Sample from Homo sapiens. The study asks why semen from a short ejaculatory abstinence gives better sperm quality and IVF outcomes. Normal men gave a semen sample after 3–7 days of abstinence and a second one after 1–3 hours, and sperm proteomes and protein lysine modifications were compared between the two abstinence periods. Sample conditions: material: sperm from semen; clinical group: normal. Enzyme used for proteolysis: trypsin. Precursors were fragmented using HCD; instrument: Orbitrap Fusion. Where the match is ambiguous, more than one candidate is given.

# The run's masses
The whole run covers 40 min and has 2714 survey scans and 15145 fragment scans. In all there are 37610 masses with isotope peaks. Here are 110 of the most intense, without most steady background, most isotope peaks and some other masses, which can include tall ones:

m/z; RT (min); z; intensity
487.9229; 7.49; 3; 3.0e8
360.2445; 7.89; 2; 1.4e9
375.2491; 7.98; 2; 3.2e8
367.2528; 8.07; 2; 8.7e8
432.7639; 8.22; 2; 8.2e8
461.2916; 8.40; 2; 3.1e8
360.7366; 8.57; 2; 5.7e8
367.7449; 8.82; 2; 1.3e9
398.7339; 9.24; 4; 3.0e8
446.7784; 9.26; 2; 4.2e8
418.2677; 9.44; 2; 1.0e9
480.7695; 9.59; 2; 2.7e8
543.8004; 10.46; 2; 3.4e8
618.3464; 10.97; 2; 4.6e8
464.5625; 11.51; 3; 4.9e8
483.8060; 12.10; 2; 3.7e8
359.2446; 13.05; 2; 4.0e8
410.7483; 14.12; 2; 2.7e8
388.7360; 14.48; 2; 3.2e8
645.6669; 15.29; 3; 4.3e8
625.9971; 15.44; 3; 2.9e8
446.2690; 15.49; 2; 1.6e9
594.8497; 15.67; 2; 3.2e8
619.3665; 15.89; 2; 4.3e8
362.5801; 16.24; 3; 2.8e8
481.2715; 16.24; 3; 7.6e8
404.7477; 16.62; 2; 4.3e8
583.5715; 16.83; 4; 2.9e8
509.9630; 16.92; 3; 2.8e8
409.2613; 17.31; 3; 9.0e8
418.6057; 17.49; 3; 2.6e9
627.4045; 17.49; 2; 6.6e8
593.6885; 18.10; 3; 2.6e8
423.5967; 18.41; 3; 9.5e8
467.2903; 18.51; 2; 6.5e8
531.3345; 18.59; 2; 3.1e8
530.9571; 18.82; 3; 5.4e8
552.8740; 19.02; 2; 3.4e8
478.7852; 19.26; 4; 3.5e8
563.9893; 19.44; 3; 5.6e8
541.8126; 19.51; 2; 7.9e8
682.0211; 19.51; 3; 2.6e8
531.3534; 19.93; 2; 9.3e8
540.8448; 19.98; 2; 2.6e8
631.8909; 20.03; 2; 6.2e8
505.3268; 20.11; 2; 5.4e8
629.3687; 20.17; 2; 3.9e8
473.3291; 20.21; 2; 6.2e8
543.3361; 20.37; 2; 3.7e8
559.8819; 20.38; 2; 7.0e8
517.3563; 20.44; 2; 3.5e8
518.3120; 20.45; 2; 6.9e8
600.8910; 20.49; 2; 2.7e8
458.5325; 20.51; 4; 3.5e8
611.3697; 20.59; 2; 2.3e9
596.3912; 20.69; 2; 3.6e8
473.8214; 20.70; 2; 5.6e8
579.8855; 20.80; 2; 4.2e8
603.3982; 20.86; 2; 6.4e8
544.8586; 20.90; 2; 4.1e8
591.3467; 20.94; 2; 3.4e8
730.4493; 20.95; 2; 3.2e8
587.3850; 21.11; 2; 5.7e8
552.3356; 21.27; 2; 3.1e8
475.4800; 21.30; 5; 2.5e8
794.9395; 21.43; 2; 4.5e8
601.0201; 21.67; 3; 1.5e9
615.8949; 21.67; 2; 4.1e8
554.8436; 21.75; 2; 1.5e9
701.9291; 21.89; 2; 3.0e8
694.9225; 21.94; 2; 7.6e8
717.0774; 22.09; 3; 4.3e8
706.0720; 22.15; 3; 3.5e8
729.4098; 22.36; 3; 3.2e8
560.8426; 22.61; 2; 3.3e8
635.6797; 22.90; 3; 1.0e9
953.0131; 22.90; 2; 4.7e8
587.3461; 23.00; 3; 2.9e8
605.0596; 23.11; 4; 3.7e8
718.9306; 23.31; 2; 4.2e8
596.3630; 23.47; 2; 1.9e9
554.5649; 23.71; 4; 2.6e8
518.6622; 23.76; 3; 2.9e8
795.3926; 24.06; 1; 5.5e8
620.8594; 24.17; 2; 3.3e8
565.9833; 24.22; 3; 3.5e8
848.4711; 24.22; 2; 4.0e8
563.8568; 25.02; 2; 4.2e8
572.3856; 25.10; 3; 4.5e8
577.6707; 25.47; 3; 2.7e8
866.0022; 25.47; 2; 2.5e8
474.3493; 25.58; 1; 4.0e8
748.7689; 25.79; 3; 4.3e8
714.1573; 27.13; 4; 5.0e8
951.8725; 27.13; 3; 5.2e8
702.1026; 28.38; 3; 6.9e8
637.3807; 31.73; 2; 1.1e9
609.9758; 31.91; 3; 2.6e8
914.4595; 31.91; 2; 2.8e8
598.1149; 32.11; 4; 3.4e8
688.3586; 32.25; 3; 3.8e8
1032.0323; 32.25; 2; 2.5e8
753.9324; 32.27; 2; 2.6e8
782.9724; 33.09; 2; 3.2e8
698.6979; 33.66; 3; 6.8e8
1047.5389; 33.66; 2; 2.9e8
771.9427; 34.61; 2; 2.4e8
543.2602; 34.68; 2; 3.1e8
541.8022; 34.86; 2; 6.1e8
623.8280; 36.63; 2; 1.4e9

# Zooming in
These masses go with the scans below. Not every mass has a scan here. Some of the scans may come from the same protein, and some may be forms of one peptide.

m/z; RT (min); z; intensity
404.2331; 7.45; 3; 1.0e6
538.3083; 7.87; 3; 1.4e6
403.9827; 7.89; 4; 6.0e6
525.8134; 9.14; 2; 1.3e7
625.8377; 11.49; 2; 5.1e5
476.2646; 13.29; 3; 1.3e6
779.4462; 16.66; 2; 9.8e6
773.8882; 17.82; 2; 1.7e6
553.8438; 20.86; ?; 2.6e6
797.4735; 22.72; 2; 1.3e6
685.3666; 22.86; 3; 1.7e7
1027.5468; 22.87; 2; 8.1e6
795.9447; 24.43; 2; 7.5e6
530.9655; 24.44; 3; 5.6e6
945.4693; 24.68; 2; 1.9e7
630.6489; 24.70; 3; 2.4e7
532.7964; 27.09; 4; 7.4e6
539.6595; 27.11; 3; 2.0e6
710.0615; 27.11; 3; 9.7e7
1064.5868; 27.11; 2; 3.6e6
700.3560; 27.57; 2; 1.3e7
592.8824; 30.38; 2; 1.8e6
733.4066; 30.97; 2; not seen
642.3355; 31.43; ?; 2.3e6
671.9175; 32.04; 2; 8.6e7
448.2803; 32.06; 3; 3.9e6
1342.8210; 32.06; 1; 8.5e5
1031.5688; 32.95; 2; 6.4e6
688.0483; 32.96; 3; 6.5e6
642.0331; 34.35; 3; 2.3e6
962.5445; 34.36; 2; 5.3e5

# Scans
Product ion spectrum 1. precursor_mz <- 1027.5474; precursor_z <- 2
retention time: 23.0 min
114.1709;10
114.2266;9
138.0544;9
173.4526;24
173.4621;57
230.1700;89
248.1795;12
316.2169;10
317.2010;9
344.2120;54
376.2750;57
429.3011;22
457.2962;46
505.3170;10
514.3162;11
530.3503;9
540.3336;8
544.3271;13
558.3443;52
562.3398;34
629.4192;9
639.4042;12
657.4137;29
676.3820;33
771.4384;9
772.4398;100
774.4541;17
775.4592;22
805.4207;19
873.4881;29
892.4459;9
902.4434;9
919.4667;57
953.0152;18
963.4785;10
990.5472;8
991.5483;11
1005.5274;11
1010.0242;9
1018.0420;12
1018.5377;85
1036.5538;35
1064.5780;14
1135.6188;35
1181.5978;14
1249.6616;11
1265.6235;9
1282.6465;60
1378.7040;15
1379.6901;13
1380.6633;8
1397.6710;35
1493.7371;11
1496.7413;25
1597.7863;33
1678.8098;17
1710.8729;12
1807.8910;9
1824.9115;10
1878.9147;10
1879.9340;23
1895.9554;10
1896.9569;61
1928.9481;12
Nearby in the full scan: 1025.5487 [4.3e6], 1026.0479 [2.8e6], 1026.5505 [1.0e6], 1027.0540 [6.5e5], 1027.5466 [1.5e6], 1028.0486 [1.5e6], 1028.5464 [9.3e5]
Identified fragments: 376.2750 -> y1 +K[TMT6plex] | 505.3170 -> y2 +E | 562.3398 -> y3 +G | 676.3820 -> y4 +N | 805.4207 -> y5 +E | 919.4667 -> y6 +N | 1018.5377 -> y7 +V | 1181.5978 -> y8 +Y | 1282.6465 -> y9 +T | 1397.6710 -> y10 +D | 1496.7413 -> y11 +V | 1597.7863 -> y12 +T | 1710.8729 -> y13 +L | 344.2120 -> b1 +[TMT6plex]-N | 457.2962 -> b2 +L | 558.3443 -> b3 +T | 657.4137 -> b4 +V | 772.4398 -> b5 +D | 873.4881 -> b6 +T | 1036.5538 -> b7 +Y | 1135.6188 -> b8 +V | 1249.6616 -> b9 +N | 1378.7040 -> b10 +E | 1678.8098 -> b13 +NGE | 544.3271 -> y3-H2O | 902.4434 -> y6-NH3 | 1265.6235 -> y9-NH3 | 540.3336 -> b3-H2O | 639.4042 -> b4-H2O | 316.2169 -> a1 | 429.3011 -> a2 | 530.3503 -> a3 | 629.4192 -> a4 | 230.1700 -> cleaved tag
Suggested sequence: [TMT6plex]-NLTVDTYVNENGEK[TMT6plex] (99%)
From: Protein-glutamine gamma-glutamyltransferase 4 (TGM4, P49221)

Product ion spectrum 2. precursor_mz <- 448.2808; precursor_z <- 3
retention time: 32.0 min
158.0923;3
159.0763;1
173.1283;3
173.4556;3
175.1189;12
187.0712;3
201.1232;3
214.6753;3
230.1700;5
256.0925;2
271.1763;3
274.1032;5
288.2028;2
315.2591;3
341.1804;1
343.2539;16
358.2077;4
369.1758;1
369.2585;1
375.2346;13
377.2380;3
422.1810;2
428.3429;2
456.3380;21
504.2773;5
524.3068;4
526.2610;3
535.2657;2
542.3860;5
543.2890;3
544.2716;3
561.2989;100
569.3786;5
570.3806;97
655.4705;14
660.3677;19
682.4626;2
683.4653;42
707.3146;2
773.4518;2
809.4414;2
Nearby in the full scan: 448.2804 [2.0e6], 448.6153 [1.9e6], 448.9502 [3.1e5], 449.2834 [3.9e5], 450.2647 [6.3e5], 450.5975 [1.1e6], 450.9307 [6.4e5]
Identified fragments: 175.1189 -> y1 +R | 288.2028 -> y2 +L | 375.2346 -> y3 +S | 504.2773 -> y4 +E | 561.2989 -> y5 +G | 660.3677 -> y6 +V | 773.4518 -> y7 +L | 343.2539 -> b1 +[TMT6plex]-L | 456.3380 -> b2 +I | 570.3806 -> b3 +N | 683.4653 -> b4 +L | 158.0923 -> y1-NH3 | 271.1763 -> y2-NH3 | 358.2077 -> y3-NH3 | 543.2890 -> y5-H2O | 544.2716 -> y5-NH3 | 315.2591 -> a1 | 428.3429 -> a2 | 542.3860 -> a3 | 655.4705 -> a4 | 159.0763 -> internal GE-CO | 173.1283 -> internal SL-CO | 187.0712 -> internal GE | 201.1232 -> internal SL | 256.0925 -> internal GES-H2O | 274.1032 -> internal GES | 230.1700 -> cleaved tag
Suggested sequence: [TMT6plex]-LINLVGESLR (99%)
From: Large proline-rich protein BAG6 (BAG6, P46379)

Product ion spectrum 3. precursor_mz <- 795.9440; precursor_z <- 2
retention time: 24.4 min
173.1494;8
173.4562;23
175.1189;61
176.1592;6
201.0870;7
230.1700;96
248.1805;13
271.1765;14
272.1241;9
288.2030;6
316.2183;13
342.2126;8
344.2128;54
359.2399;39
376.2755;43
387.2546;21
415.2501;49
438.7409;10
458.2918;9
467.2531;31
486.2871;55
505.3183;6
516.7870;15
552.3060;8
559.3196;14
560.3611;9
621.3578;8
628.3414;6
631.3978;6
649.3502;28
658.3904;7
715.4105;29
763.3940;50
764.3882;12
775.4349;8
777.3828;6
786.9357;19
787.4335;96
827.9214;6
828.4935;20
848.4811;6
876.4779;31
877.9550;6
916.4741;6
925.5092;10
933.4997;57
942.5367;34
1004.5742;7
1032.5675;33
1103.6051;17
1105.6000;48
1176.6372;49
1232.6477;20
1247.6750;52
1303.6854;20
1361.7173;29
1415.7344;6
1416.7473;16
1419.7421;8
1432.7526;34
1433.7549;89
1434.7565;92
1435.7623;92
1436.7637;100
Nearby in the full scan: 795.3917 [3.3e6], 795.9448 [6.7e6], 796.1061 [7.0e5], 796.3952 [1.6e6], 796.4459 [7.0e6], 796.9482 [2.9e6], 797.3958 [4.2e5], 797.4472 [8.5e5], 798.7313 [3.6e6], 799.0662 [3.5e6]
Identified fragments: 175.1189 -> y1 +R | 288.2030 -> y2 +I | 359.2399 -> y3 +A | 559.3196 -> y5 +AE | 658.3904 -> y6 +V | 715.4105 -> y7 +G | 828.4935 -> y8 +L | 942.5367 -> y9 +N | 1105.6000 -> y10 +Y | 1176.6372 -> y11 +A | 1247.6750 -> y12 +A | 344.2128 -> b1 +[TMT6plex]-N | 415.2501 -> b2 +A | 486.2871 -> b3 +A | 649.3502 -> b4 +Y | 763.3940 -> b5 +N | 876.4779 -> b6 +L | 933.4997 -> b7 +G | 1032.5675 -> b8 +V | 1103.6051 -> b9 +A | 1232.6477 -> b10 +E | 1303.6854 -> b11 +A | 271.1765 -> y2-NH3 | 342.2126 -> y3-NH3 | 925.5092 -> y9-NH3 | 916.4741 -> b7-NH3 | 316.2183 -> a1 | 387.2546 -> a2 | 458.2918 -> a3 | 621.3578 -> a4 | 848.4811 -> a6 | 1004.5742 -> a8 | 786.9357 -> precursor-H2O++ | 787.4335 -> precursor-NH3++ | 201.0870 -> internal AE | 272.1241 -> internal AEA | 230.1700 -> cleaved tag
Suggested sequence: [TMT6plex]-NAAYNLGVAEAIR (99%)
From: Coiled-coil domain-containing protein 81 (CCDC81, Q6ZN84)

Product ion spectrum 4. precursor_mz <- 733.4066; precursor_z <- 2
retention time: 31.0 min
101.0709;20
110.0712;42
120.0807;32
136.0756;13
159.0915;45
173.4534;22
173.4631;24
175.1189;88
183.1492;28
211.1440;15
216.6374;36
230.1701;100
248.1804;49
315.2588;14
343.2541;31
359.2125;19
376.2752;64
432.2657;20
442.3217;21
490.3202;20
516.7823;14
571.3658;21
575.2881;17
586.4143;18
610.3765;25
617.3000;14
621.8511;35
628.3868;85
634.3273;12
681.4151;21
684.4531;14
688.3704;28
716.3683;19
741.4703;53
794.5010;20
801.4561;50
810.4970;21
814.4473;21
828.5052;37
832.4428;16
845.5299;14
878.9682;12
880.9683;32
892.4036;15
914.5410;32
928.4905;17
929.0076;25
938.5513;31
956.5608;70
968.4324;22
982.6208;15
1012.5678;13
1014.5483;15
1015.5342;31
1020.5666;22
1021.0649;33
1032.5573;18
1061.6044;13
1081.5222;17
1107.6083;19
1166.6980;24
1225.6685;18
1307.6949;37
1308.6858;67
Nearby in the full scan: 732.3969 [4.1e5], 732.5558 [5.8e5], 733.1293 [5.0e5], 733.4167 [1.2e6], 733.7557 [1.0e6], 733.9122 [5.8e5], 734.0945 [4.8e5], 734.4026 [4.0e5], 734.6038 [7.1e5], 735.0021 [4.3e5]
Identified fragments: 175.1189 -> y1 +R | 1020.5666 -> y8 | 1107.6083 -> y9 +S | 359.2125 -> b1 +[TMT6plex]-E | 575.2881 -> b3 +SE | 688.3704 -> b4 +L | 801.4561 -> b5 +L | 914.5410 -> b6 +L | 1061.6044 -> b7 +F | 120.0807 -> imm F | 230.1701 -> cleaved tag
Suggested sequence: [TMT6plex]-ESELLLFTER (99%)
From: Coiled-coil domain-containing protein 186 (CCDC186, Q7Z3E2)

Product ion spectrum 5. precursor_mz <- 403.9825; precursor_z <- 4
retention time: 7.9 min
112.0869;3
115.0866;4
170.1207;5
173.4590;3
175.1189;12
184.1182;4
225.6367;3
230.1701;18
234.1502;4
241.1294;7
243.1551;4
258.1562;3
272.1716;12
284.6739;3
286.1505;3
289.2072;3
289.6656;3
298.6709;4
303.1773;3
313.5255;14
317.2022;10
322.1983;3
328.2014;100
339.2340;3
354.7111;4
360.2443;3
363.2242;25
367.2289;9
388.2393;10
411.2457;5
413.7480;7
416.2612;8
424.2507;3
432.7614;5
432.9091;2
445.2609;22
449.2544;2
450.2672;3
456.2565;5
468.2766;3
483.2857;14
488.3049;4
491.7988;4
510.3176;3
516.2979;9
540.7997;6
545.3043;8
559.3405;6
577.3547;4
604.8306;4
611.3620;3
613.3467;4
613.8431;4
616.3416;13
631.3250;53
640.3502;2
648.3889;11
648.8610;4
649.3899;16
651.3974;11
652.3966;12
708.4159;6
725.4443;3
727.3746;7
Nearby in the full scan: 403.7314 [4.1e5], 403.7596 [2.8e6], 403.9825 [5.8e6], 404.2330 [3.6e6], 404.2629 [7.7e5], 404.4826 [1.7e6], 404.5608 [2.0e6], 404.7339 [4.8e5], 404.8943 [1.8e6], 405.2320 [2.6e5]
Identified fragments: 175.1189 -> y1 +R | 272.1716 -> y2 +P | 725.4443 -> y6 | 363.2242 -> y6++ | 491.7988 -> y8++ +TR | 328.2014 -> y8+++ | 613.3467 -> y11++ +GAD | 648.8610 -> y12++ +A | 432.9091 -> y12+++ | 317.2022 -> b1 +[TMT6plex]-S | 388.2393 -> b2 +A | 445.2609 -> b3 +G | 516.2979 -> b4 +A | 631.3250 -> b5 +D | 411.2457 -> y3-NH3 | 510.3176 -> y4-NH3 | 611.3620 -> y5-NH3 | 708.4159 -> y6-NH3 | 354.7111 -> y6-NH3++ | 432.7614 -> y7-NH3++ | 483.2857 -> y8-NH3++ | 540.7997 -> y9-NH3++ | 604.8306 -> y11-NH3++ | 640.3502 -> y12-NH3++ | 289.2072 -> a1 | 360.2443 -> a2 | 488.3049 -> a4 | 258.1562 -> internal TR | 456.2565 -> internal TRPT | 112.0869 -> imm R-NH3 | 230.1701 -> cleaved tag | 613.8431 -> y11++ isotope
Suggested sequence: [TMT6plex]-SAGADTRPTVRPR (99%)
From: NADH dehydrogenase [ubiquinone] iron-sulfur protein 3, mitochondrial (NDUFS3, O75489)

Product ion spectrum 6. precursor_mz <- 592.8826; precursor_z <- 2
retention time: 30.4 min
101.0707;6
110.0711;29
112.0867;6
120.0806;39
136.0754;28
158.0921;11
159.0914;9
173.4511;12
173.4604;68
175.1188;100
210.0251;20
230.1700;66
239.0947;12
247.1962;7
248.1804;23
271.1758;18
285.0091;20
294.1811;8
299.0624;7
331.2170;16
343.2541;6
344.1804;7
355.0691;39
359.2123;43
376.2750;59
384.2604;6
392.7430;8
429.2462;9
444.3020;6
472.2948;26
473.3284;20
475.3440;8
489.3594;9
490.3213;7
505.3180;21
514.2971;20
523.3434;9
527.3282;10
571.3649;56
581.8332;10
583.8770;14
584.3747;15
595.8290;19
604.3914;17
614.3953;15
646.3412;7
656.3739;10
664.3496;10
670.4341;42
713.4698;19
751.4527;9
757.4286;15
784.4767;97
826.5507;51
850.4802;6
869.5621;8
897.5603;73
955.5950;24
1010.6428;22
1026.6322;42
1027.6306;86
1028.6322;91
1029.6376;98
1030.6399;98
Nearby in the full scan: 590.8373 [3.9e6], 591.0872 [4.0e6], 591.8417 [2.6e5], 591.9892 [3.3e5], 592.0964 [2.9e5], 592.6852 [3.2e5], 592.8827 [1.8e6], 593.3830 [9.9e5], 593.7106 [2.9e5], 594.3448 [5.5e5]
Identified fragments: 175.1188 -> y1 +R | 614.3953 -> y5 | 713.4698 -> y6 +V | 826.5507 -> y7 +L | 359.2123 -> b1 +[TMT6plex]-E | 472.2948 -> b2 +L | 571.3649 -> b3 +V | 670.4341 -> b4 +V | 784.4767 -> b5 +N | 897.5603 -> b6 +L | 1010.6428 -> b7 +L | 158.0921 -> y1-NH3 | 271.1758 -> y2-NH3 | 384.2604 -> y3-NH3 | 331.2170 -> a1 | 444.3020 -> a2 | 869.5621 -> a6 | 583.8770 -> precursor-H2O++ | 112.0867 -> imm R-NH3 | 230.1700 -> cleaved tag | 584.3747 -> precursor-H2O++ isotope
Suggested sequence: [TMT6plex]-ELVVNLLR (99%)
From: Coiled-coil domain-containing protein 146 (CCDC146, Q8IYE0)

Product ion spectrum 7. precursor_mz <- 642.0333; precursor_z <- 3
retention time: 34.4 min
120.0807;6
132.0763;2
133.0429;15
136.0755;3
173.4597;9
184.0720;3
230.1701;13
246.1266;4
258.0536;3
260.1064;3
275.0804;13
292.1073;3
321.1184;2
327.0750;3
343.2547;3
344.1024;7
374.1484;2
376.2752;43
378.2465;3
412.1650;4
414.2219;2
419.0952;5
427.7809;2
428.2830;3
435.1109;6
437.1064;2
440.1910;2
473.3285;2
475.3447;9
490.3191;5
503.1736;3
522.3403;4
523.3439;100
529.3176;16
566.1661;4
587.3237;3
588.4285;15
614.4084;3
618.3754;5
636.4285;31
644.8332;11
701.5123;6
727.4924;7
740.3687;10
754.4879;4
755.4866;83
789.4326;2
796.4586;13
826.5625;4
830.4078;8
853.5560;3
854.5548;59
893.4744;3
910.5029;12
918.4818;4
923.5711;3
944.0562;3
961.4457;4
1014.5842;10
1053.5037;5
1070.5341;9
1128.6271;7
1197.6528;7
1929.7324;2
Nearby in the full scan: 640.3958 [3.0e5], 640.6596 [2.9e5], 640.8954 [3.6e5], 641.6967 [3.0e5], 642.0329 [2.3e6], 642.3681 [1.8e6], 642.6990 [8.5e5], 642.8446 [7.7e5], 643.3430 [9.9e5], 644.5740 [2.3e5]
Identified fragments: 376.2752 -> y1 +K[TMT6plex] | 523.3439 -> y2 +F | 636.4285 -> y3 +I | 796.4586 -> y4 +C[Carbamidomethyl] | 910.5029 -> y5 +N | 1070.5341 -> y6 +C[Carbamidomethyl] | 343.2547 -> b1 +[TMT6plex]-I | 529.3176 -> b3 +GQ[Deamidated] | 755.4866 -> b5 +LL | 854.5548 -> b6 +V | 1014.5842 -> b7 +C[Carbamidomethyl] | 1128.6271 -> b8 +N | 893.4744 -> y5-NH3 | 1053.5037 -> y6-NH3 | 727.4924 -> a5 | 826.5625 -> a6 | 260.1064 -> internal VC[Carbamidomethyl] | 275.0804 -> internal C[Carbamidomethyl]N | 374.1484 -> internal VC[Carbamidomethyl]N | 435.1109 -> internal C[Carbamidomethyl]NC[Carbamidomethyl] | 120.0807 -> imm F | 133.0429 -> imm C(cam) | 230.1701 -> cleaved tag
Suggested sequence: [TMT6plex]-IGQ[Deamidated]LLVC[Carbamidomethyl]NC[Carbamidomethyl]IFK[TMT6plex] (98%)
From: Protein-glutamine gamma-glutamyltransferase 4 (TGM4, P49221)

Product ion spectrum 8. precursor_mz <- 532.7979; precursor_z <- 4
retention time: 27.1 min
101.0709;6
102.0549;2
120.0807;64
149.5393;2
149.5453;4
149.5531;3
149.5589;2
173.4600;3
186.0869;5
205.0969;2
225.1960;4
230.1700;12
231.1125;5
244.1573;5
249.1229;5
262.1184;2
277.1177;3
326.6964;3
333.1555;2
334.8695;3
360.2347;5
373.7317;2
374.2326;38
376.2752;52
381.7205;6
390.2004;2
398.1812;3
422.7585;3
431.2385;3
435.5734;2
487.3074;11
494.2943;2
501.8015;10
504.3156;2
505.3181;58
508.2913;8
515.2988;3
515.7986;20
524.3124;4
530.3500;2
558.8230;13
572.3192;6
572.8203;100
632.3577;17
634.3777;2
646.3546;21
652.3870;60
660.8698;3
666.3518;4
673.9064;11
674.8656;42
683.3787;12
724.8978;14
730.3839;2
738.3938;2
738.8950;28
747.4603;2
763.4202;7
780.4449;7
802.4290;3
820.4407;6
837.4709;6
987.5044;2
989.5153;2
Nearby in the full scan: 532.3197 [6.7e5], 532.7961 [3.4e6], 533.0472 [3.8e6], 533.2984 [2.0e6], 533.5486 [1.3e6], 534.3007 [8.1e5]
Identified fragments: 376.2752 -> y1 +K[TMT6plex] | 505.3181 -> y2 +E | 652.3870 -> y3 +F | 326.6964 -> y3++ | 780.4449 -> y4 +Q | 837.4709 -> y5 +G | 390.2004 -> b1 +[TMT6plex]-C[Carbamidomethyl] | 747.4603 -> b2 +K[TMT6plex] | 374.2326 -> b2++ | 422.7585 -> b3++ +P | 515.7986 -> b4++ +W | 572.8203 -> b5++ +N | 646.3546 -> b6++ +F | 674.8656 -> b7++ +G | 738.8950 -> b8++ +Q | 487.3074 -> y2-H2O | 244.1573 -> y2-H2O++ | 634.3777 -> y3-H2O | 763.4202 -> y4-NH3 | 381.7205 -> y4-H2O++ | 820.4407 -> y5-NH3 | 666.3518 -> b7-NH3++ | 730.3839 -> b8-NH3++ | 186.0869 -> internal GQ | 205.0969 -> internal FG | 249.1229 -> internal FE-CO | 262.1184 -> internal NF | 277.1177 -> internal FE | 333.1555 -> internal FGQ | 398.1812 -> internal PWN | 101.0709 -> imm Q | 102.0549 -> imm E | 120.0807 -> imm F | 230.1700 -> cleaved tag
Suggested sequence: [TMT6plex]-C[Carbamidomethyl]K[TMT6plex]PWNFGQFEK[TMT6plex] (99%)
From: Protein-glutamine gamma-glutamyltransferase 4 (TGM4, P49221)

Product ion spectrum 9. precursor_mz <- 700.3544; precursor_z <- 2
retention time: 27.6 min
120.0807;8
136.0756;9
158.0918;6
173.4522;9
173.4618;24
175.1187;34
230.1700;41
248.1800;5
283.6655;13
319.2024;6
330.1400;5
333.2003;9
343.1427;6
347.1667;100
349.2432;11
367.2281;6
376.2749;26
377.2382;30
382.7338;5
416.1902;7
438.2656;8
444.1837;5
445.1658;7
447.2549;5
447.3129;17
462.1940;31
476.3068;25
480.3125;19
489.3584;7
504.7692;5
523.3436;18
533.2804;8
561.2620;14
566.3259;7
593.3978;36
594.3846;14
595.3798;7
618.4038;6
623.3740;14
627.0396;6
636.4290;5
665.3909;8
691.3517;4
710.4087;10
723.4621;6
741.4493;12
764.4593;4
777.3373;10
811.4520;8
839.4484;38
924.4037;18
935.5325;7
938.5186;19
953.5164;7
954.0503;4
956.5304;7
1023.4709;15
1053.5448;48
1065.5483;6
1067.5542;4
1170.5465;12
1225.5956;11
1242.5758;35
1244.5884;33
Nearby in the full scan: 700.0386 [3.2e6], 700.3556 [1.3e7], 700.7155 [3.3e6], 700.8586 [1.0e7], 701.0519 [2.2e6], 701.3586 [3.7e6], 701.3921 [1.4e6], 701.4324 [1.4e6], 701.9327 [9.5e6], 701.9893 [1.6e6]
Identified fragments: 175.1187 -> y1 +R | 347.1667 -> y3 +GD | 462.1940 -> y4 +N[Deamidated] | 561.2620 -> y5 +V | 777.3373 -> y7 +SE | 924.4037 -> y8 +F | 1023.4709 -> y9 +V | 377.2382 -> b1 +[TMT6plex]-F | 476.3068 -> b2 +V | 623.3740 -> b3 +F | 710.4087 -> b4 +S | 839.4484 -> b5 +E | 938.5186 -> b6 +V | 1053.5448 -> b7 +N[Deamidated] | 1225.5956 -> b9 +GD | 158.0918 -> y1-NH3 | 330.1400 -> y3-NH3 | 444.1837 -> y4-H2O | 445.1658 -> y4-NH3 | 349.2432 -> a1 | 595.3798 -> a3 | 811.4520 -> a5 | 691.3517 -> precursor-H2O++ | 120.0807 -> imm F | 230.1700 -> cleaved tag
Suggested sequence: [TMT6plex]-FVFSEVN[Deamidated]GDR (99%)
From: Protein-glutamine gamma-glutamyltransferase 4 (TGM4, P49221)

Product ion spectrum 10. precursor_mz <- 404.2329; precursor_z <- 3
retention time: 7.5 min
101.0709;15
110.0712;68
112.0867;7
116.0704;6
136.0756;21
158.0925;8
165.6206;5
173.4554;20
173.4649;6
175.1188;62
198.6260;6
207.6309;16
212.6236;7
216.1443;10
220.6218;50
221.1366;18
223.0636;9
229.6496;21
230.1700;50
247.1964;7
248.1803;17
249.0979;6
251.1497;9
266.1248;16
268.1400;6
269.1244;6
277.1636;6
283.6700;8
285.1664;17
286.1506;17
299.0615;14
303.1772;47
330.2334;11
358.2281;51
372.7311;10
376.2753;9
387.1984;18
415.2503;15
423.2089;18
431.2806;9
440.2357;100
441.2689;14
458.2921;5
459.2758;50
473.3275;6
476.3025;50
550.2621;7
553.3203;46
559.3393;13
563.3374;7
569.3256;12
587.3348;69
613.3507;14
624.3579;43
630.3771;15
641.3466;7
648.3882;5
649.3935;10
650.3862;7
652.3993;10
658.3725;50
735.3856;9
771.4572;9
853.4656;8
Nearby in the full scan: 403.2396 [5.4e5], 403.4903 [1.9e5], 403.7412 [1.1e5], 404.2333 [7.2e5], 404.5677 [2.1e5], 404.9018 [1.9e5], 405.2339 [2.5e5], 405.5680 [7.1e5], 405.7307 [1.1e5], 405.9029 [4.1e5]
Identified fragments: 175.1188 -> y1 +R | 303.1772 -> y2 +Q | 440.2357 -> y3 +H | 220.6218 -> y3++ | 553.3203 -> y4 +L | 277.1636 -> y4++ | 624.3579 -> y5 +A | 853.4656 -> y7 +TQ | 358.2281 -> b1 +[TMT6plex]-Q | 459.2758 -> b2 +T | 587.3348 -> b3 +Q | 658.3725 -> b4 +A | 771.4572 -> b5 +L | 158.0925 -> y1-NH3 | 285.1664 -> y2-H2O | 286.1506 -> y2-NH3 | 423.2089 -> y3-NH3 | 735.3856 -> y6-NH3 | 441.2689 -> b2-H2O | 569.3256 -> b3-H2O | 641.3466 -> b4-NH3 | 330.2334 -> a1 | 431.2806 -> a2 | 559.3393 -> a3 | 630.3771 -> a4 | 251.1497 -> internal LH | 266.1248 -> internal HQ | 101.0709 -> imm Q | 110.0712 -> imm H | 112.0867 -> imm R-NH3 | 230.1700 -> cleaved tag
Suggested sequence: [TMT6plex]-QTQALHQR (99%)
From: Coiled-coil domain-containing protein 146 (CCDC146, Q8IYE0)

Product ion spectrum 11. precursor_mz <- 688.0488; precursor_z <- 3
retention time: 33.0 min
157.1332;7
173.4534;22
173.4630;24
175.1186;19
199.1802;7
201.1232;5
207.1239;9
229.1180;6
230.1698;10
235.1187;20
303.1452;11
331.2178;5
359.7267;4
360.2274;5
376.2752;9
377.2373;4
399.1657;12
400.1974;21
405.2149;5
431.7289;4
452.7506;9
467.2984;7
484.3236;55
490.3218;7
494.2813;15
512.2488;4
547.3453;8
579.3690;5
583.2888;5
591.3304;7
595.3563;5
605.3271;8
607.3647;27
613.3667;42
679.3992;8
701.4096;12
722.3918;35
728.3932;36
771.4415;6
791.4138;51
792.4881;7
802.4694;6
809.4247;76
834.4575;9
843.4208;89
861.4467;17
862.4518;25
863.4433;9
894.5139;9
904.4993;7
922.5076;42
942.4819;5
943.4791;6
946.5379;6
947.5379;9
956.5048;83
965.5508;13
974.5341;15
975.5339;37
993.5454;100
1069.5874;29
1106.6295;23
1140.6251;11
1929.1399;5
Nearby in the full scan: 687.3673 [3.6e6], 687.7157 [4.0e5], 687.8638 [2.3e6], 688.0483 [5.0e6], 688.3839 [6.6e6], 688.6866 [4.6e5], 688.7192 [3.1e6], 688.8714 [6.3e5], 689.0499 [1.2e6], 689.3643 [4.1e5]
Identified fragments: 175.1186 -> y1 +R | 484.3236 -> y4 +PVI | 613.3667 -> y5 +E | 728.3932 -> y6 +D | 843.4208 -> y7 +D | 956.5048 -> y8 +L | 1069.5874 -> y9 +I | 1140.6251 -> y10 +A | 331.2178 -> b1 +[TMT6plex]-T | 494.2813 -> b2 +Y | 607.3647 -> b3 +I | 722.3918 -> b4 +N[Deamidated] | 809.4247 -> b5 +S | 922.5076 -> b6 +L | 993.5454 -> b7 +A | 1106.6295 -> b8 +I | 467.2984 -> y4-NH3 | 595.3563 -> y5-H2O | 791.4138 -> b5-H2O | 904.4993 -> b6-H2O | 975.5339 -> b7-H2O | 579.3690 -> a3 | 894.5139 -> a6 | 965.5508 -> a7 | 201.1232 -> internal SL | 229.1180 -> internal IN[Deamidated] | 230.1698 -> cleaved tag
Suggested sequence: [TMT6plex]-TYIN[Deamidated]SLAILDDEPVIR (99%)
From: Protein-glutamine gamma-glutamyltransferase 4 (TGM4, P49221)

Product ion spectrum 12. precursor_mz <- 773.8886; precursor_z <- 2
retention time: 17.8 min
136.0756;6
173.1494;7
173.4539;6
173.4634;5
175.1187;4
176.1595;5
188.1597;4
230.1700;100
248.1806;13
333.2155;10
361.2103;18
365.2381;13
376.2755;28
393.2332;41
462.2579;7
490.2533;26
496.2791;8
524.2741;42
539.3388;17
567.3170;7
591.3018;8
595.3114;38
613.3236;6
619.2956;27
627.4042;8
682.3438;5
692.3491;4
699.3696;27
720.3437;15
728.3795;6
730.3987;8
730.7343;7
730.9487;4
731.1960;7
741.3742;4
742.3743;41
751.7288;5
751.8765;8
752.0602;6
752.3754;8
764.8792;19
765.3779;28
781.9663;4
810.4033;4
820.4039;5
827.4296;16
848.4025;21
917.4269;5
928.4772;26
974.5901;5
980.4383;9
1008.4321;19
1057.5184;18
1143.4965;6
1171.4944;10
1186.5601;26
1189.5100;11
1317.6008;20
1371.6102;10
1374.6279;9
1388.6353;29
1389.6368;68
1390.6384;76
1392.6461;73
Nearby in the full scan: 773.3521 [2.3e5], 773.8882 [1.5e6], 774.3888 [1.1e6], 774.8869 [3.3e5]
Identified fragments: 376.2755 -> y1 +K[TMT6plex] | 539.3388 -> y2 +Y | 699.3696 -> y3 +C[Carbamidomethyl] | 827.4296 -> y4 +Q | 928.4772 -> y5 +T | 1057.5184 -> y6 +E | 1186.5601 -> y7 +E | 361.2103 -> b1 +[TMT6plex]-M | 490.2533 -> b2 +E | 619.2956 -> b3 +E | 720.3437 -> b4 +T | 848.4025 -> b5 +Q | 1008.4321 -> b6 +C[Carbamidomethyl] | 1171.4944 -> b7 +Y | 682.3438 -> y3-NH3 | 810.4033 -> y4-NH3 | 333.2155 -> a1 | 462.2579 -> a2 | 591.3018 -> a3 | 692.3491 -> a4 | 820.4039 -> a5 | 980.4383 -> a6 | 1143.4965 -> a7 | 764.8792 -> precursor-H2O++ | 765.3779 -> precursor-NH3++ | 136.0756 -> imm Y | 230.1700 -> cleaved tag
Suggested sequence: [TMT6plex]-MEETQC[Carbamidomethyl]YK[TMT6plex] (99%)
From: Coiled-coil domain-containing protein 81 (CCDC81, Q6ZN84)

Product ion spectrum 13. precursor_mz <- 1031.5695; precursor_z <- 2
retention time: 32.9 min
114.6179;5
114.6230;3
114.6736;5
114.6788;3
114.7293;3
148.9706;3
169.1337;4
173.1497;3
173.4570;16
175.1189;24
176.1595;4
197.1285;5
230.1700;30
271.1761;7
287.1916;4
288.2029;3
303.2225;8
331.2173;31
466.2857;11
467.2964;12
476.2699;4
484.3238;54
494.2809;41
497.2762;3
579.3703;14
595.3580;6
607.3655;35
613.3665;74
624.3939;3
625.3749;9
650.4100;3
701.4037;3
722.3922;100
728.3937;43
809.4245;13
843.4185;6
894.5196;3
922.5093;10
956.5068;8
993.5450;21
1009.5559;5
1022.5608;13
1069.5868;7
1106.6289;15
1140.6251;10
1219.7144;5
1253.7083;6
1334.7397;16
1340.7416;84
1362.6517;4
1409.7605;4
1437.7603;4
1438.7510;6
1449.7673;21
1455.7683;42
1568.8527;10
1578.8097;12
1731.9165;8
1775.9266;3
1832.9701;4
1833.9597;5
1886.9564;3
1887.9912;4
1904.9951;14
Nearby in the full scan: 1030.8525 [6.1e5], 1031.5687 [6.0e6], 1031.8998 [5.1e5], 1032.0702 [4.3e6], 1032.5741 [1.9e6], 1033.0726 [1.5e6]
Same neutral mass as scan 11, in a different charge state and at about the same time. The peaks in common include that scan's y1, y4, y5, y6, y7, y8, y9 and y10.
Identified fragments: 175.1189 -> y1 +R | 288.2029 -> y2 +I | 484.3238 -> y4 +PV | 613.3665 -> y5 +E | 728.3937 -> y6 +D | 843.4185 -> y7 +D | 956.5068 -> y8 +L | 1069.5868 -> y9 +I | 1140.6251 -> y10 +A | 1253.7083 -> y11 +L | 1340.7416 -> y12 +S | 1455.7683 -> y13 +N[Deamidated] | 1568.8527 -> y14 +I | 1731.9165 -> y15 +Y | 331.2173 -> b1 +[TMT6plex]-T | 494.2809 -> b2 +Y | 607.3655 -> b3 +I | 722.3922 -> b4 +N[Deamidated] | 809.4245 -> b5 +S | 922.5093 -> b6 +L | 993.5450 -> b7 +A | 1106.6289 -> b8 +I | 1219.7144 -> b9 +L | 1334.7397 -> b10 +D | 1449.7673 -> b11 +D | 1578.8097 -> b12 +E | 271.1761 -> y2-NH3 | 467.2964 -> y4-NH3 | 595.3580 -> y5-H2O | 1437.7603 -> y13-H2O | 1438.7510 -> y13-NH3 | 476.2699 -> b2-H2O | 303.2225 -> a1 | 466.2857 -> a2 | 579.3703 -> a3 | 1022.5608 -> precursor-H2O++ | 169.1337 -> internal PV-CO | 197.1285 -> internal PV | 230.1700 -> cleaved tag
Suggested sequence: [TMT6plex]-TYIN[Deamidated]SLAILDDEPVIR (99%)
From: Protein-glutamine gamma-glutamyltransferase 4 (TGM4, P49221)

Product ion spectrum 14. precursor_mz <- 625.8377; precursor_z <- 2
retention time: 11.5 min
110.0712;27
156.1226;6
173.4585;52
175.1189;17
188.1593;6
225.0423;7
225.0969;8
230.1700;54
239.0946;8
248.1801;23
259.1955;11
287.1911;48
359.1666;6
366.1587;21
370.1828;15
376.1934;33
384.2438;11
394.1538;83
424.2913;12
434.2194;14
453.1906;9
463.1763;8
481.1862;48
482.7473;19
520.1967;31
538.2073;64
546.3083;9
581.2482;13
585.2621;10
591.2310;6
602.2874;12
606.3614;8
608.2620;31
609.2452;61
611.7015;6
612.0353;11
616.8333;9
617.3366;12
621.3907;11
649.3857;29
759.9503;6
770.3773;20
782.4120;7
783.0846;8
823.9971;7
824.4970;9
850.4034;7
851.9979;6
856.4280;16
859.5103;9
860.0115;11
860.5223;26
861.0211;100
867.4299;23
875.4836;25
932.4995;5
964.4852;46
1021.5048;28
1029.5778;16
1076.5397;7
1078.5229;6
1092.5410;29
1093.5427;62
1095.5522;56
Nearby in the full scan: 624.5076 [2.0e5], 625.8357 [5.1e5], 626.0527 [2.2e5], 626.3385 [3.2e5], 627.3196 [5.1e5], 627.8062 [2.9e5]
Identified fragments: 175.1189 -> y1 +R | 376.1934 -> y4 +GGS | 602.2874 -> y6 +PE | 770.3773 -> y8 +PA | 867.4299 -> y9 +P | 434.2194 -> y9++ | 964.4852 -> y10 +P | 482.7473 -> y10++ | 287.1911 -> b1 +[TMT6plex]-G | 384.2438 -> b2 +P | 649.3857 -> b5 +PPA | 875.4836 -> b7 +PE | 932.4995 -> b8 +G | 359.1666 -> y4-NH3 | 585.2621 -> y6-NH3 | 850.4034 -> y9-NH3 | 259.1955 -> a1 | 621.3907 -> a5 | 616.8333 -> precursor-H2O++ | 230.1700 -> cleaved tag | 617.3366 -> precursor-H2O++ isotope
Suggested sequence: [TMT6plex]-GPPPAPEGGSR (99%)
From: Large proline-rich protein BAG6 (BAG6, P46379)

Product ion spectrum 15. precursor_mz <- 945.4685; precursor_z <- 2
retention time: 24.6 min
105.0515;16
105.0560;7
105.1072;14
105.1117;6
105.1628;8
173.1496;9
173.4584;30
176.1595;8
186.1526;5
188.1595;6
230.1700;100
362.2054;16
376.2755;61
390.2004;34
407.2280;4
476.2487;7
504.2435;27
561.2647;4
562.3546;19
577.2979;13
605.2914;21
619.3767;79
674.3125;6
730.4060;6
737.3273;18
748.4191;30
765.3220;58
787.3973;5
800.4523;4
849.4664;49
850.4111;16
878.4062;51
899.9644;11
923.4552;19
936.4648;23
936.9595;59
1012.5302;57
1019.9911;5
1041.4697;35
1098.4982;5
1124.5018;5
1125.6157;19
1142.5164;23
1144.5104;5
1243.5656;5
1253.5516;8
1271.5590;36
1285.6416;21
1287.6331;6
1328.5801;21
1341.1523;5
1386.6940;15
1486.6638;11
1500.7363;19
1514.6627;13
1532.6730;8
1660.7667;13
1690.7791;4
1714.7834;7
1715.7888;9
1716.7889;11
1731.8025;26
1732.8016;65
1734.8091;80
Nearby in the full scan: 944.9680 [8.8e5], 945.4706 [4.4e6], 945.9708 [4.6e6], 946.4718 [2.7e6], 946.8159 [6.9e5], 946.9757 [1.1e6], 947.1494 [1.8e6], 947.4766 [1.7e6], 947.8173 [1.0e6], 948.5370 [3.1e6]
Identified fragments: 376.2755 -> y1 +K[TMT6plex] | 562.3546 -> y2 +W | 619.3767 -> y3 +G | 748.4191 -> y4 +E | 849.4664 -> y5 +T | 1012.5302 -> y6 +Y | 1125.6157 -> y7 +I | 1285.6416 -> y8 +C[Carbamidomethyl] | 1386.6940 -> y9 +T | 1500.7363 -> y10 +N | 390.2004 -> b1 +[TMT6plex]-C[Carbamidomethyl] | 504.2435 -> b2 +N | 605.2914 -> b3 +T | 765.3220 -> b4 +C[Carbamidomethyl] | 878.4062 -> b5 +I | 1041.4697 -> b6 +Y | 1142.5164 -> b7 +T | 1271.5590 -> b8 +E | 1328.5801 -> b9 +G | 1514.6627 -> b10 +W | 730.4060 -> y4-H2O | 1124.5018 -> b7-H2O | 1253.5516 -> b8-H2O | 362.2054 -> a1 | 476.2487 -> a2 | 577.2979 -> a3 | 737.3273 -> a4 | 850.4111 -> a5 | 1243.5656 -> a8 | 1486.6638 -> a10 | 936.4648 -> precursor-H2O++ | 936.9595 -> precursor-NH3++ | 230.1700 -> cleaved tag
Suggested sequence: [TMT6plex]-C[Carbamidomethyl]NTC[Carbamidomethyl]IYTEGWK[TMT6plex] (99%)
From: Prostate and testis expressed protein 4 (PATE4, P0C8F1)

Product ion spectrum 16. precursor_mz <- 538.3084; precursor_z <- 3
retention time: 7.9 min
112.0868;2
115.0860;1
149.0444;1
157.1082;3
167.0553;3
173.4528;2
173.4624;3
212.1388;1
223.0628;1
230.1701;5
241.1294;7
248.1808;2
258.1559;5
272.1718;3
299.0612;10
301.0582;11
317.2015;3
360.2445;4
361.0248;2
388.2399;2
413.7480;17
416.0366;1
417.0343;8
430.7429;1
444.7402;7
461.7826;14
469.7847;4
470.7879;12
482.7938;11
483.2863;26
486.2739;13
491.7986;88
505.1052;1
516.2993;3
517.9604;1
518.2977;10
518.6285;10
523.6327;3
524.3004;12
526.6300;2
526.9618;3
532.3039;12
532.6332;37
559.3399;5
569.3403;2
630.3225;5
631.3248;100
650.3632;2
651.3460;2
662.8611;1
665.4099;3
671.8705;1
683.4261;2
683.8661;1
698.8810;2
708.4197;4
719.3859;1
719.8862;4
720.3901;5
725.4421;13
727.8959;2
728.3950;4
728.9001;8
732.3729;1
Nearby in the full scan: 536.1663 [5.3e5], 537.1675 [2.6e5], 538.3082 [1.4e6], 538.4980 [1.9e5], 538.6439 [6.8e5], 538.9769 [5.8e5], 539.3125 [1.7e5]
The same neutral mass as scan 5, at another charge and at about the same time. Shared peaks include scan 5's b1, b2, b4, b5, y2, y6 and y8++.
Identified fragments: 272.1718 -> y2 +PR | 725.4421 -> y6 | 491.7986 -> y8++ +TR | 317.2015 -> b1 +[TMT6plex]-S | 388.2399 -> b2 +A | 516.2993 -> b4 +GA | 631.3248 -> b5 +D | 732.3729 -> b6 +T | 444.7402 -> b7++ +R | 157.1082 -> y1-H2O | 708.4197 -> y6-NH3 | 482.7938 -> y8-H2O++ | 483.2863 -> y8-NH3++ | 662.8611 -> b11-NH3++ | 360.2445 -> a2 | 532.3039 -> precursor-H2O+++ | 532.6332 -> precursor-NH3+++ | 258.1559 -> internal TR | 112.0868 -> imm R-NH3 | 230.1701 -> cleaved tag
Suggested sequence: [TMT6plex]-SAGADTRPTVRPR (99%)
From: NADH dehydrogenase [ubiquinone] iron-sulfur protein 3, mitochondrial (NDUFS3, O75489)

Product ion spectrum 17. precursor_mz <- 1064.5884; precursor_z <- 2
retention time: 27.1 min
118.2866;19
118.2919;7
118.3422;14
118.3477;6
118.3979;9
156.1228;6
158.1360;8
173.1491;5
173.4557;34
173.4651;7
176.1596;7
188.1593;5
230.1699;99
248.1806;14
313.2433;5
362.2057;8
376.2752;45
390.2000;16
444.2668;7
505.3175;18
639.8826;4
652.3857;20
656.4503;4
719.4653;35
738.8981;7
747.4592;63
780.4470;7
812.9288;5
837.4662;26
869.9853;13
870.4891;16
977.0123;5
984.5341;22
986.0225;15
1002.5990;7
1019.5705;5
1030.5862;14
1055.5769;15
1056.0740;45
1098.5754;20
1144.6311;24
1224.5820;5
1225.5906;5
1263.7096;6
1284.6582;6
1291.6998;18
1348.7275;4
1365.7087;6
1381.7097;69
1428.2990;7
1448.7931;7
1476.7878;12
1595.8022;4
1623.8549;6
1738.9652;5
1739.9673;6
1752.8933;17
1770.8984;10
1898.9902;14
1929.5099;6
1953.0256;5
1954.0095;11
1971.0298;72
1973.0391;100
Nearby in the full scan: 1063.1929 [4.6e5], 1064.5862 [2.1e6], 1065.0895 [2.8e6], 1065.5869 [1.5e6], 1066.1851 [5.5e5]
The same neutral mass as scan 8, in a different charge state and at about the same time. Shared peaks include scan 8's b1, b2, b8++, y1, y2, y3, y4 and y5.
Identified fragments: 376.2752 -> y1 +K[TMT6plex] | 505.3175 -> y2 +E | 652.3857 -> y3 +F | 780.4470 -> y4 +Q | 837.4662 -> y5 +G | 984.5341 -> y6 +F | 1098.5754 -> y7 +N | 1284.6582 -> y8 +W | 1381.7097 -> y9 +P | 1738.9652 -> y10 +K[TMT6plex] | 869.9853 -> y10++ | 390.2000 -> b1 +[TMT6plex]-C[Carbamidomethyl] | 747.4592 -> b2 +K[TMT6plex] | 1030.5862 -> b4 +PW | 1144.6311 -> b5 +N | 1291.6998 -> b6 +F | 1348.7275 -> b7 +G | 1476.7878 -> b8 +Q | 738.8981 -> b8++ | 1623.8549 -> b9 +F | 1752.8933 -> b10 +E | 362.2057 -> a1 | 719.4653 -> a2 | 1002.5990 -> a4 | 1263.7096 -> a6 | 1448.7931 -> a8 | 1055.5769 -> precursor-H2O++ | 1056.0740 -> precursor-NH3++ | 230.1699 -> cleaved tag | 870.4891 -> y10++ isotope | 1739.9673 -> y10 isotope
Suggested sequence: [TMT6plex]-C[Carbamidomethyl]K[TMT6plex]PWNFGQFEK[TMT6plex] (99%)
From: Protein-glutamine gamma-glutamyltransferase 4 (TGM4, P49221)

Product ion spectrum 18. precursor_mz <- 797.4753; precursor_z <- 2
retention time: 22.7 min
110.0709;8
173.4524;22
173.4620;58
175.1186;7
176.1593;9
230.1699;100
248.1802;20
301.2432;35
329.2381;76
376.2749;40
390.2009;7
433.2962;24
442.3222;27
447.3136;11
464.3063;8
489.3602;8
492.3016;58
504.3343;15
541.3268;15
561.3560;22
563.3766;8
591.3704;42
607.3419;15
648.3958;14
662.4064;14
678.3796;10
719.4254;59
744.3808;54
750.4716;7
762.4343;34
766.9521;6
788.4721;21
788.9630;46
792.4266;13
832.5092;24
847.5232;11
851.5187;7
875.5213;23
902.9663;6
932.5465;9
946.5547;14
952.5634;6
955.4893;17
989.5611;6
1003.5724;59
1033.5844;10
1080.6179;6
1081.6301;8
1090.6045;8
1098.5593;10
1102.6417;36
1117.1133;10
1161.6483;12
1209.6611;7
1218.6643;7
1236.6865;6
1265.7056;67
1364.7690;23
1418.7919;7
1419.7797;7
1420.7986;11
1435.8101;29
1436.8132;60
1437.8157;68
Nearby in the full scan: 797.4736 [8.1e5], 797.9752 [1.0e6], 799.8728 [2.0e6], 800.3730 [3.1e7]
Identified fragments: 376.2749 -> y1 +K[TMT6plex] | 433.2962 -> y2 +G | 504.3343 -> y3 +A | 561.3560 -> y4 +G | 662.4064 -> y5 +T | 719.4254 -> y6 +G | 832.5092 -> y7 +L | 946.5547 -> y8 +N | 1003.5724 -> y9 +G | 1102.6417 -> y10 +V | 1265.7056 -> y11 +Y | 329.2381 -> b1 +[TMT6plex]-V | 492.3016 -> b2 +Y | 591.3704 -> b3 +V | 648.3958 -> b4 +G | 762.4343 -> b5 +N | 875.5213 -> b6 +L | 932.5465 -> b7 +G | 1033.5844 -> b8 +T | 1090.6045 -> b9 +G | 1161.6483 -> b10 +A | 1218.6643 -> b11 +G | 301.2432 -> a1 | 464.3063 -> a2 | 563.3766 -> a3 | 847.5232 -> a6 | 788.4721 -> precursor-H2O++ | 788.9630 -> precursor-NH3++ | 230.1699 -> cleaved tag
Suggested sequence: [TMT6plex]-VYVGNLGTGAGK[TMT6plex] (99%)
From: Serine/arginine-rich splicing factor 7 (SRSF7, Q16629)

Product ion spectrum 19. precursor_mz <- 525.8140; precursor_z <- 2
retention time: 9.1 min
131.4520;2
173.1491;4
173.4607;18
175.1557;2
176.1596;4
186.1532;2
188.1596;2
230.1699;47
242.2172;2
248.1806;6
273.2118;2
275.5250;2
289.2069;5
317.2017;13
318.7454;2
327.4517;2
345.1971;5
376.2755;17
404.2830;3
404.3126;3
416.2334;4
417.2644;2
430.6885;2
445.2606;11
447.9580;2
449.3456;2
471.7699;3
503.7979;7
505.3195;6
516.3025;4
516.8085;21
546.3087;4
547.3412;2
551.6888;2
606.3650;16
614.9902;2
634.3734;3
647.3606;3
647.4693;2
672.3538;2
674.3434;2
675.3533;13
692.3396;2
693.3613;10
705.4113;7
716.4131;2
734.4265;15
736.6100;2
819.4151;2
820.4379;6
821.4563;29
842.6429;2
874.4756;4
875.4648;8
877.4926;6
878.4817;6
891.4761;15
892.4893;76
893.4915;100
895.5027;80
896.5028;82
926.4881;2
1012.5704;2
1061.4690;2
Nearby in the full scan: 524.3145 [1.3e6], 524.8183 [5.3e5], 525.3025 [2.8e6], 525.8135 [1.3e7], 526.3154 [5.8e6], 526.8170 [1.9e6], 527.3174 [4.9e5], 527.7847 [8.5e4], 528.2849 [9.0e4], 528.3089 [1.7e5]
Identified fragments: none made
Suggested sequence: unidentified

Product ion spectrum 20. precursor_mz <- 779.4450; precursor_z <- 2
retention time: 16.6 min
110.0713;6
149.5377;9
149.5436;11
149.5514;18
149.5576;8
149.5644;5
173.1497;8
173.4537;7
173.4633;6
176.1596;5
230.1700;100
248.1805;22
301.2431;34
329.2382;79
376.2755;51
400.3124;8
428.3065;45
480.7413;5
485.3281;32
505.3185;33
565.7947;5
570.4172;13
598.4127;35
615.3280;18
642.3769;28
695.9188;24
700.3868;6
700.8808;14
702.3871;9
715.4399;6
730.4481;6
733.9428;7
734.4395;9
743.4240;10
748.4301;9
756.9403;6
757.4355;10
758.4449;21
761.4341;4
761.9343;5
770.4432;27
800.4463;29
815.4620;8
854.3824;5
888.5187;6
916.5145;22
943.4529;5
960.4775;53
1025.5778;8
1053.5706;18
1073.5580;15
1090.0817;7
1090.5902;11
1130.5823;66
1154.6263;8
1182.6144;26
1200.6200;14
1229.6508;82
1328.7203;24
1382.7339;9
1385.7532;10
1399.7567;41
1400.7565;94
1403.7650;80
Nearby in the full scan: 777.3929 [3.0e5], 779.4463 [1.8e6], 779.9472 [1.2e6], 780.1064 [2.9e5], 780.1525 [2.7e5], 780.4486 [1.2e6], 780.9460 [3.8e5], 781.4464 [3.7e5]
Identified fragments: 376.2755 -> y1 +K[TMT6plex] | 505.3185 -> y2 +E | 642.3769 -> y3 +H | 743.4240 -> y4 +T | 800.4463 -> y5 +G | 960.4775 -> y6 +C[Carbamidomethyl] | 480.7413 -> y6++ | 1073.5580 -> y7 +I | 1130.5823 -> y8 +G | 565.7947 -> y8++ | 1229.6508 -> y9 +V | 615.3280 -> y9++ | 329.2382 -> b1 +[TMT6plex]-V | 428.3065 -> b2 +V | 485.3281 -> b3 +G | 598.4127 -> b4 +I | 758.4449 -> b5 +C[Carbamidomethyl] | 815.4620 -> b6 +G | 916.5145 -> b7 +T | 1053.5706 -> b8 +H | 1182.6144 -> b9 +E | 943.4529 -> y6-NH3 | 301.2431 -> a1 | 400.3124 -> a2 | 570.4172 -> a4 | 730.4481 -> a5 | 888.5187 -> a7 | 1025.5778 -> a8 | 770.4432 -> precursor-H2O++ | 110.0713 -> imm H | 230.1700 -> cleaved tag
Suggested sequence: [TMT6plex]-VVGIC[Carbamidomethyl]GTHEK[TMT6plex] (99%)
From: Prostaglandin reductase 2 (PTGR2, Q8N8N7)

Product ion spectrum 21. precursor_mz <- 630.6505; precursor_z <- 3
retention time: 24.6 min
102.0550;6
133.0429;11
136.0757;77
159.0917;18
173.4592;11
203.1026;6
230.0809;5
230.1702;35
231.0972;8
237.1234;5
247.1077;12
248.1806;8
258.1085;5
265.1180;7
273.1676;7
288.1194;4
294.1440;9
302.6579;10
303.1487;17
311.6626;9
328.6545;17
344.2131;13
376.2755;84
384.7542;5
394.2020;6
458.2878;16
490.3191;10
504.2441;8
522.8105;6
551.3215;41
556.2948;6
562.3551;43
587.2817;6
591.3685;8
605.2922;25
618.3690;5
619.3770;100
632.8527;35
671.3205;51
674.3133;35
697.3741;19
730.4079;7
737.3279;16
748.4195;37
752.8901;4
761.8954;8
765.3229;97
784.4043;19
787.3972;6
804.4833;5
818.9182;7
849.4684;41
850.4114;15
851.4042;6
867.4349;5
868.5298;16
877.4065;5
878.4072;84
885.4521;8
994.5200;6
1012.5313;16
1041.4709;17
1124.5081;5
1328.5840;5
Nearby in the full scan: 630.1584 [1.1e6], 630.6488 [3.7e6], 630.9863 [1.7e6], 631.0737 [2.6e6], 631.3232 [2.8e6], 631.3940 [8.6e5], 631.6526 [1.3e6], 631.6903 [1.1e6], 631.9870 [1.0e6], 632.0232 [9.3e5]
The same neutral mass as scan 15, at another charge and at about the same time. The peaks in common include scan 15's b6, b9, y1, y2, y3, y4, y5 and y6.
Identified fragments: 376.2755 -> y1 +K[TMT6plex] | 562.3551 -> y2 +W | 619.3770 -> y3 +G | 748.4195 -> y4 +E | 849.4684 -> y5 +T | 1012.5313 -> y6 +Y | 504.2441 -> b2 +[TMT6plex]-C[Carbamidomethyl]N | 605.2922 -> b3 +T | 765.3229 -> b4 +C[Carbamidomethyl] | 878.4072 -> b5 +I | 1041.4709 -> b6 +Y | 1328.5840 -> b9 +TEG | 273.1676 -> y2-NH3++ | 730.4079 -> y4-H2O | 994.5200 -> y6-H2O | 587.2817 -> b3-H2O | 1124.5081 -> b7-H2O | 737.3279 -> a4 | 850.4114 -> a5 | 203.1026 -> internal TE-CO | 231.0972 -> internal TE | 237.1234 -> internal YT-CO | 247.1077 -> internal YT-H2O | 265.1180 -> internal YT | 288.1194 -> internal TEG | 102.0550 -> imm E | 133.0429 -> imm C(cam) | 136.0757 -> imm Y | 159.0917 -> imm W | 230.1702 -> cleaved tag
Suggested sequence: [TMT6plex]-C[Carbamidomethyl]NTC[Carbamidomethyl]IYTEGWK[TMT6plex] (98%)
From: Prostate and testis expressed protein 4 (PATE4, P0C8F1)

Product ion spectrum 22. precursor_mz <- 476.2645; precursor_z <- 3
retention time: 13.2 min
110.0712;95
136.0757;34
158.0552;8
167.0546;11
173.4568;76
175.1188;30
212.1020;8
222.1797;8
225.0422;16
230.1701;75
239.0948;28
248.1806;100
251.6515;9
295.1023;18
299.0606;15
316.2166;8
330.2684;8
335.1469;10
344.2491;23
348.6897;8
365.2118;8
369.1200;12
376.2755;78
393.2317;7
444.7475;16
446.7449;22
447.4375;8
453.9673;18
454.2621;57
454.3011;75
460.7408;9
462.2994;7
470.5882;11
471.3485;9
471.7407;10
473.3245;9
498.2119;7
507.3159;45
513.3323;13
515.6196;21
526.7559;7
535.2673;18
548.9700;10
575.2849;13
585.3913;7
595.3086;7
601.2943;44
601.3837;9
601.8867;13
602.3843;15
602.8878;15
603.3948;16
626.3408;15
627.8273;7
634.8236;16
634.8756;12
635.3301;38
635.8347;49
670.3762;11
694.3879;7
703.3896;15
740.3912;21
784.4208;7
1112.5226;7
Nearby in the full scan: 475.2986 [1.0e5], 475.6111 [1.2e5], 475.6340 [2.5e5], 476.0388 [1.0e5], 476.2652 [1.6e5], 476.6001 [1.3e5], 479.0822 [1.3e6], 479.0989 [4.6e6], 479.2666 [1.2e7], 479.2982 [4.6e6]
Identified fragments: 376.2755 -> y1 +K[TMT6plex] | 507.3159 -> y2 +M | 670.3762 -> y3 +Y | 784.4208 -> y4 +N | 460.7408 -> b5++ | 626.3408 -> b3-NH3 | 740.3912 -> b4-NH3 | 470.5882 -> precursor-NH3+++ | 136.0757 -> imm Y | 230.1701 -> cleaved tag
Suggested sequence: [TMT6plex]-REQNYMK[TMT6plex] (55%); else another sequence or form (45%)
From: Coiled-coil domain-containing protein 81 (CCDC81, Q6ZN84), if the peptide is right

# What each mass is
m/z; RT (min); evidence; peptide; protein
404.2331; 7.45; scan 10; [TMT6plex]-QTQALHQR; CCDC146
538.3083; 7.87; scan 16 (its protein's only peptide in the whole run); [TMT6plex]-SAGADTRPTVRPR; NDUFS3 (rests on one peptide)
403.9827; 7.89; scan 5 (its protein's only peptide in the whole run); [TMT6plex]-SAGADTRPTVRPR; NDUFS3 (rests on one peptide)
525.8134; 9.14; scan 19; not assigned; -
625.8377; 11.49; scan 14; [TMT6plex]-GPPPAPEGGSR; BAG6
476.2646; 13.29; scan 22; [TMT6plex]-REQNYMK[TMT6plex] (uncertain); CCDC81, if the peptide is right
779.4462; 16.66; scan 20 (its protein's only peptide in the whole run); [TMT6plex]-VVGIC[Carbamidomethyl]GTHEK[TMT6plex]; PTGR2 (rests on one peptide)
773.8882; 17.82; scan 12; [TMT6plex]-MEETQC[Carbamidomethyl]YK[TMT6plex]; CCDC81
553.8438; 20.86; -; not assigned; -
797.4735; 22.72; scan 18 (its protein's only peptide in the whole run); [TMT6plex]-VYVGNLGTGAGK[TMT6plex]; SRSF7 (rests on one peptide)
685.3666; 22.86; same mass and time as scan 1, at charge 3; [TMT6plex]-NLTVDTYVNENGEK[TMT6plex]; TGM4
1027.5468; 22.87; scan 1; [TMT6plex]-NLTVDTYVNENGEK[TMT6plex]; TGM4
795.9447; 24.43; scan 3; [TMT6plex]-NAAYNLGVAEAIR; CCDC81
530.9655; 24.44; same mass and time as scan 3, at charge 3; [TMT6plex]-NAAYNLGVAEAIR; CCDC81
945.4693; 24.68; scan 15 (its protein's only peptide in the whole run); [TMT6plex]-C[Carbamidomethyl]NTC[Carbamidomethyl]IYTEGWK[TMT6plex]; PATE4 (rests on one peptide)
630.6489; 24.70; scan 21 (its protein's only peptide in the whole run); [TMT6plex]-C[Carbamidomethyl]NTC[Carbamidomethyl]IYTEGWK[TMT6plex]; PATE4 (rests on one peptide)
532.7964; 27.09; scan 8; [TMT6plex]-C[Carbamidomethyl]K[TMT6plex]PWNFGQFEK[TMT6plex]; TGM4
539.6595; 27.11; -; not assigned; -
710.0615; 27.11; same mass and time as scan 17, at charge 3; [TMT6plex]-C[Carbamidomethyl]K[TMT6plex]PWNFGQFEK[TMT6plex]; TGM4
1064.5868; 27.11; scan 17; [TMT6plex]-C[Carbamidomethyl]K[TMT6plex]PWNFGQFEK[TMT6plex]; TGM4
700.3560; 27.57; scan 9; [TMT6plex]-FVFSEVN[Deamidated]GDR; TGM4
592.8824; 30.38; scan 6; [TMT6plex]-ELVVNLLR; CCDC146
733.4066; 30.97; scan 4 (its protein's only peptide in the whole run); [TMT6plex]-ESELLLFTER; CCDC186 (rests on one peptide)
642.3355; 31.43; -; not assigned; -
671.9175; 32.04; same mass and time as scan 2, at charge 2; [TMT6plex]-LINLVGESLR; BAG6
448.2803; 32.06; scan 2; [TMT6plex]-LINLVGESLR; BAG6
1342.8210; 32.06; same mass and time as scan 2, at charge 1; [TMT6plex]-LINLVGESLR; BAG6
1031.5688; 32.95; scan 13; [TMT6plex]-TYIN[Deamidated]SLAILDDEPVIR; TGM4
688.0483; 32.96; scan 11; [TMT6plex]-TYIN[Deamidated]SLAILDDEPVIR; TGM4
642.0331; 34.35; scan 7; [TMT6plex]-IGQ[Deamidated]LLVC[Carbamidomethyl]NC[Carbamidomethyl]IFK[TMT6plex]; TGM4
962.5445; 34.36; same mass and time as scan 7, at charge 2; [TMT6plex]-IGQ[Deamidated]LLVC[Carbamidomethyl]NC[Carbamidomethyl]IFK[TMT6plex]; TGM4

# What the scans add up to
- Scans 1, 7, 8, 9, 11, 13 and 17: 5 peptides of Protein-glutamine gamma-glutamyltransferase 4 (TGM4, P49221). These scans cover residues 176-186, 301-314, 384-393, 547-562 and 599-610 of its 684 residues.
- Scans 2 and 14: 2 peptides of Large proline-rich protein BAG6 (BAG6, P46379). These scans cover residues 322-331 and 987-997 of its 1132 residues.
- Scans 3 and 12: 2 peptides of Coiled-coil domain-containing protein 81 (CCDC81, Q6ZN84). These scans cover residues 384-396 and 477-484 of its 652 residues. Scan 22 may belong here too.
- Scans 6 and 10: 2 peptides of Coiled-coil domain-containing protein 146 (CCDC146, Q8IYE0). These scans cover residues 380-387 and 453-460 of its 955 residues.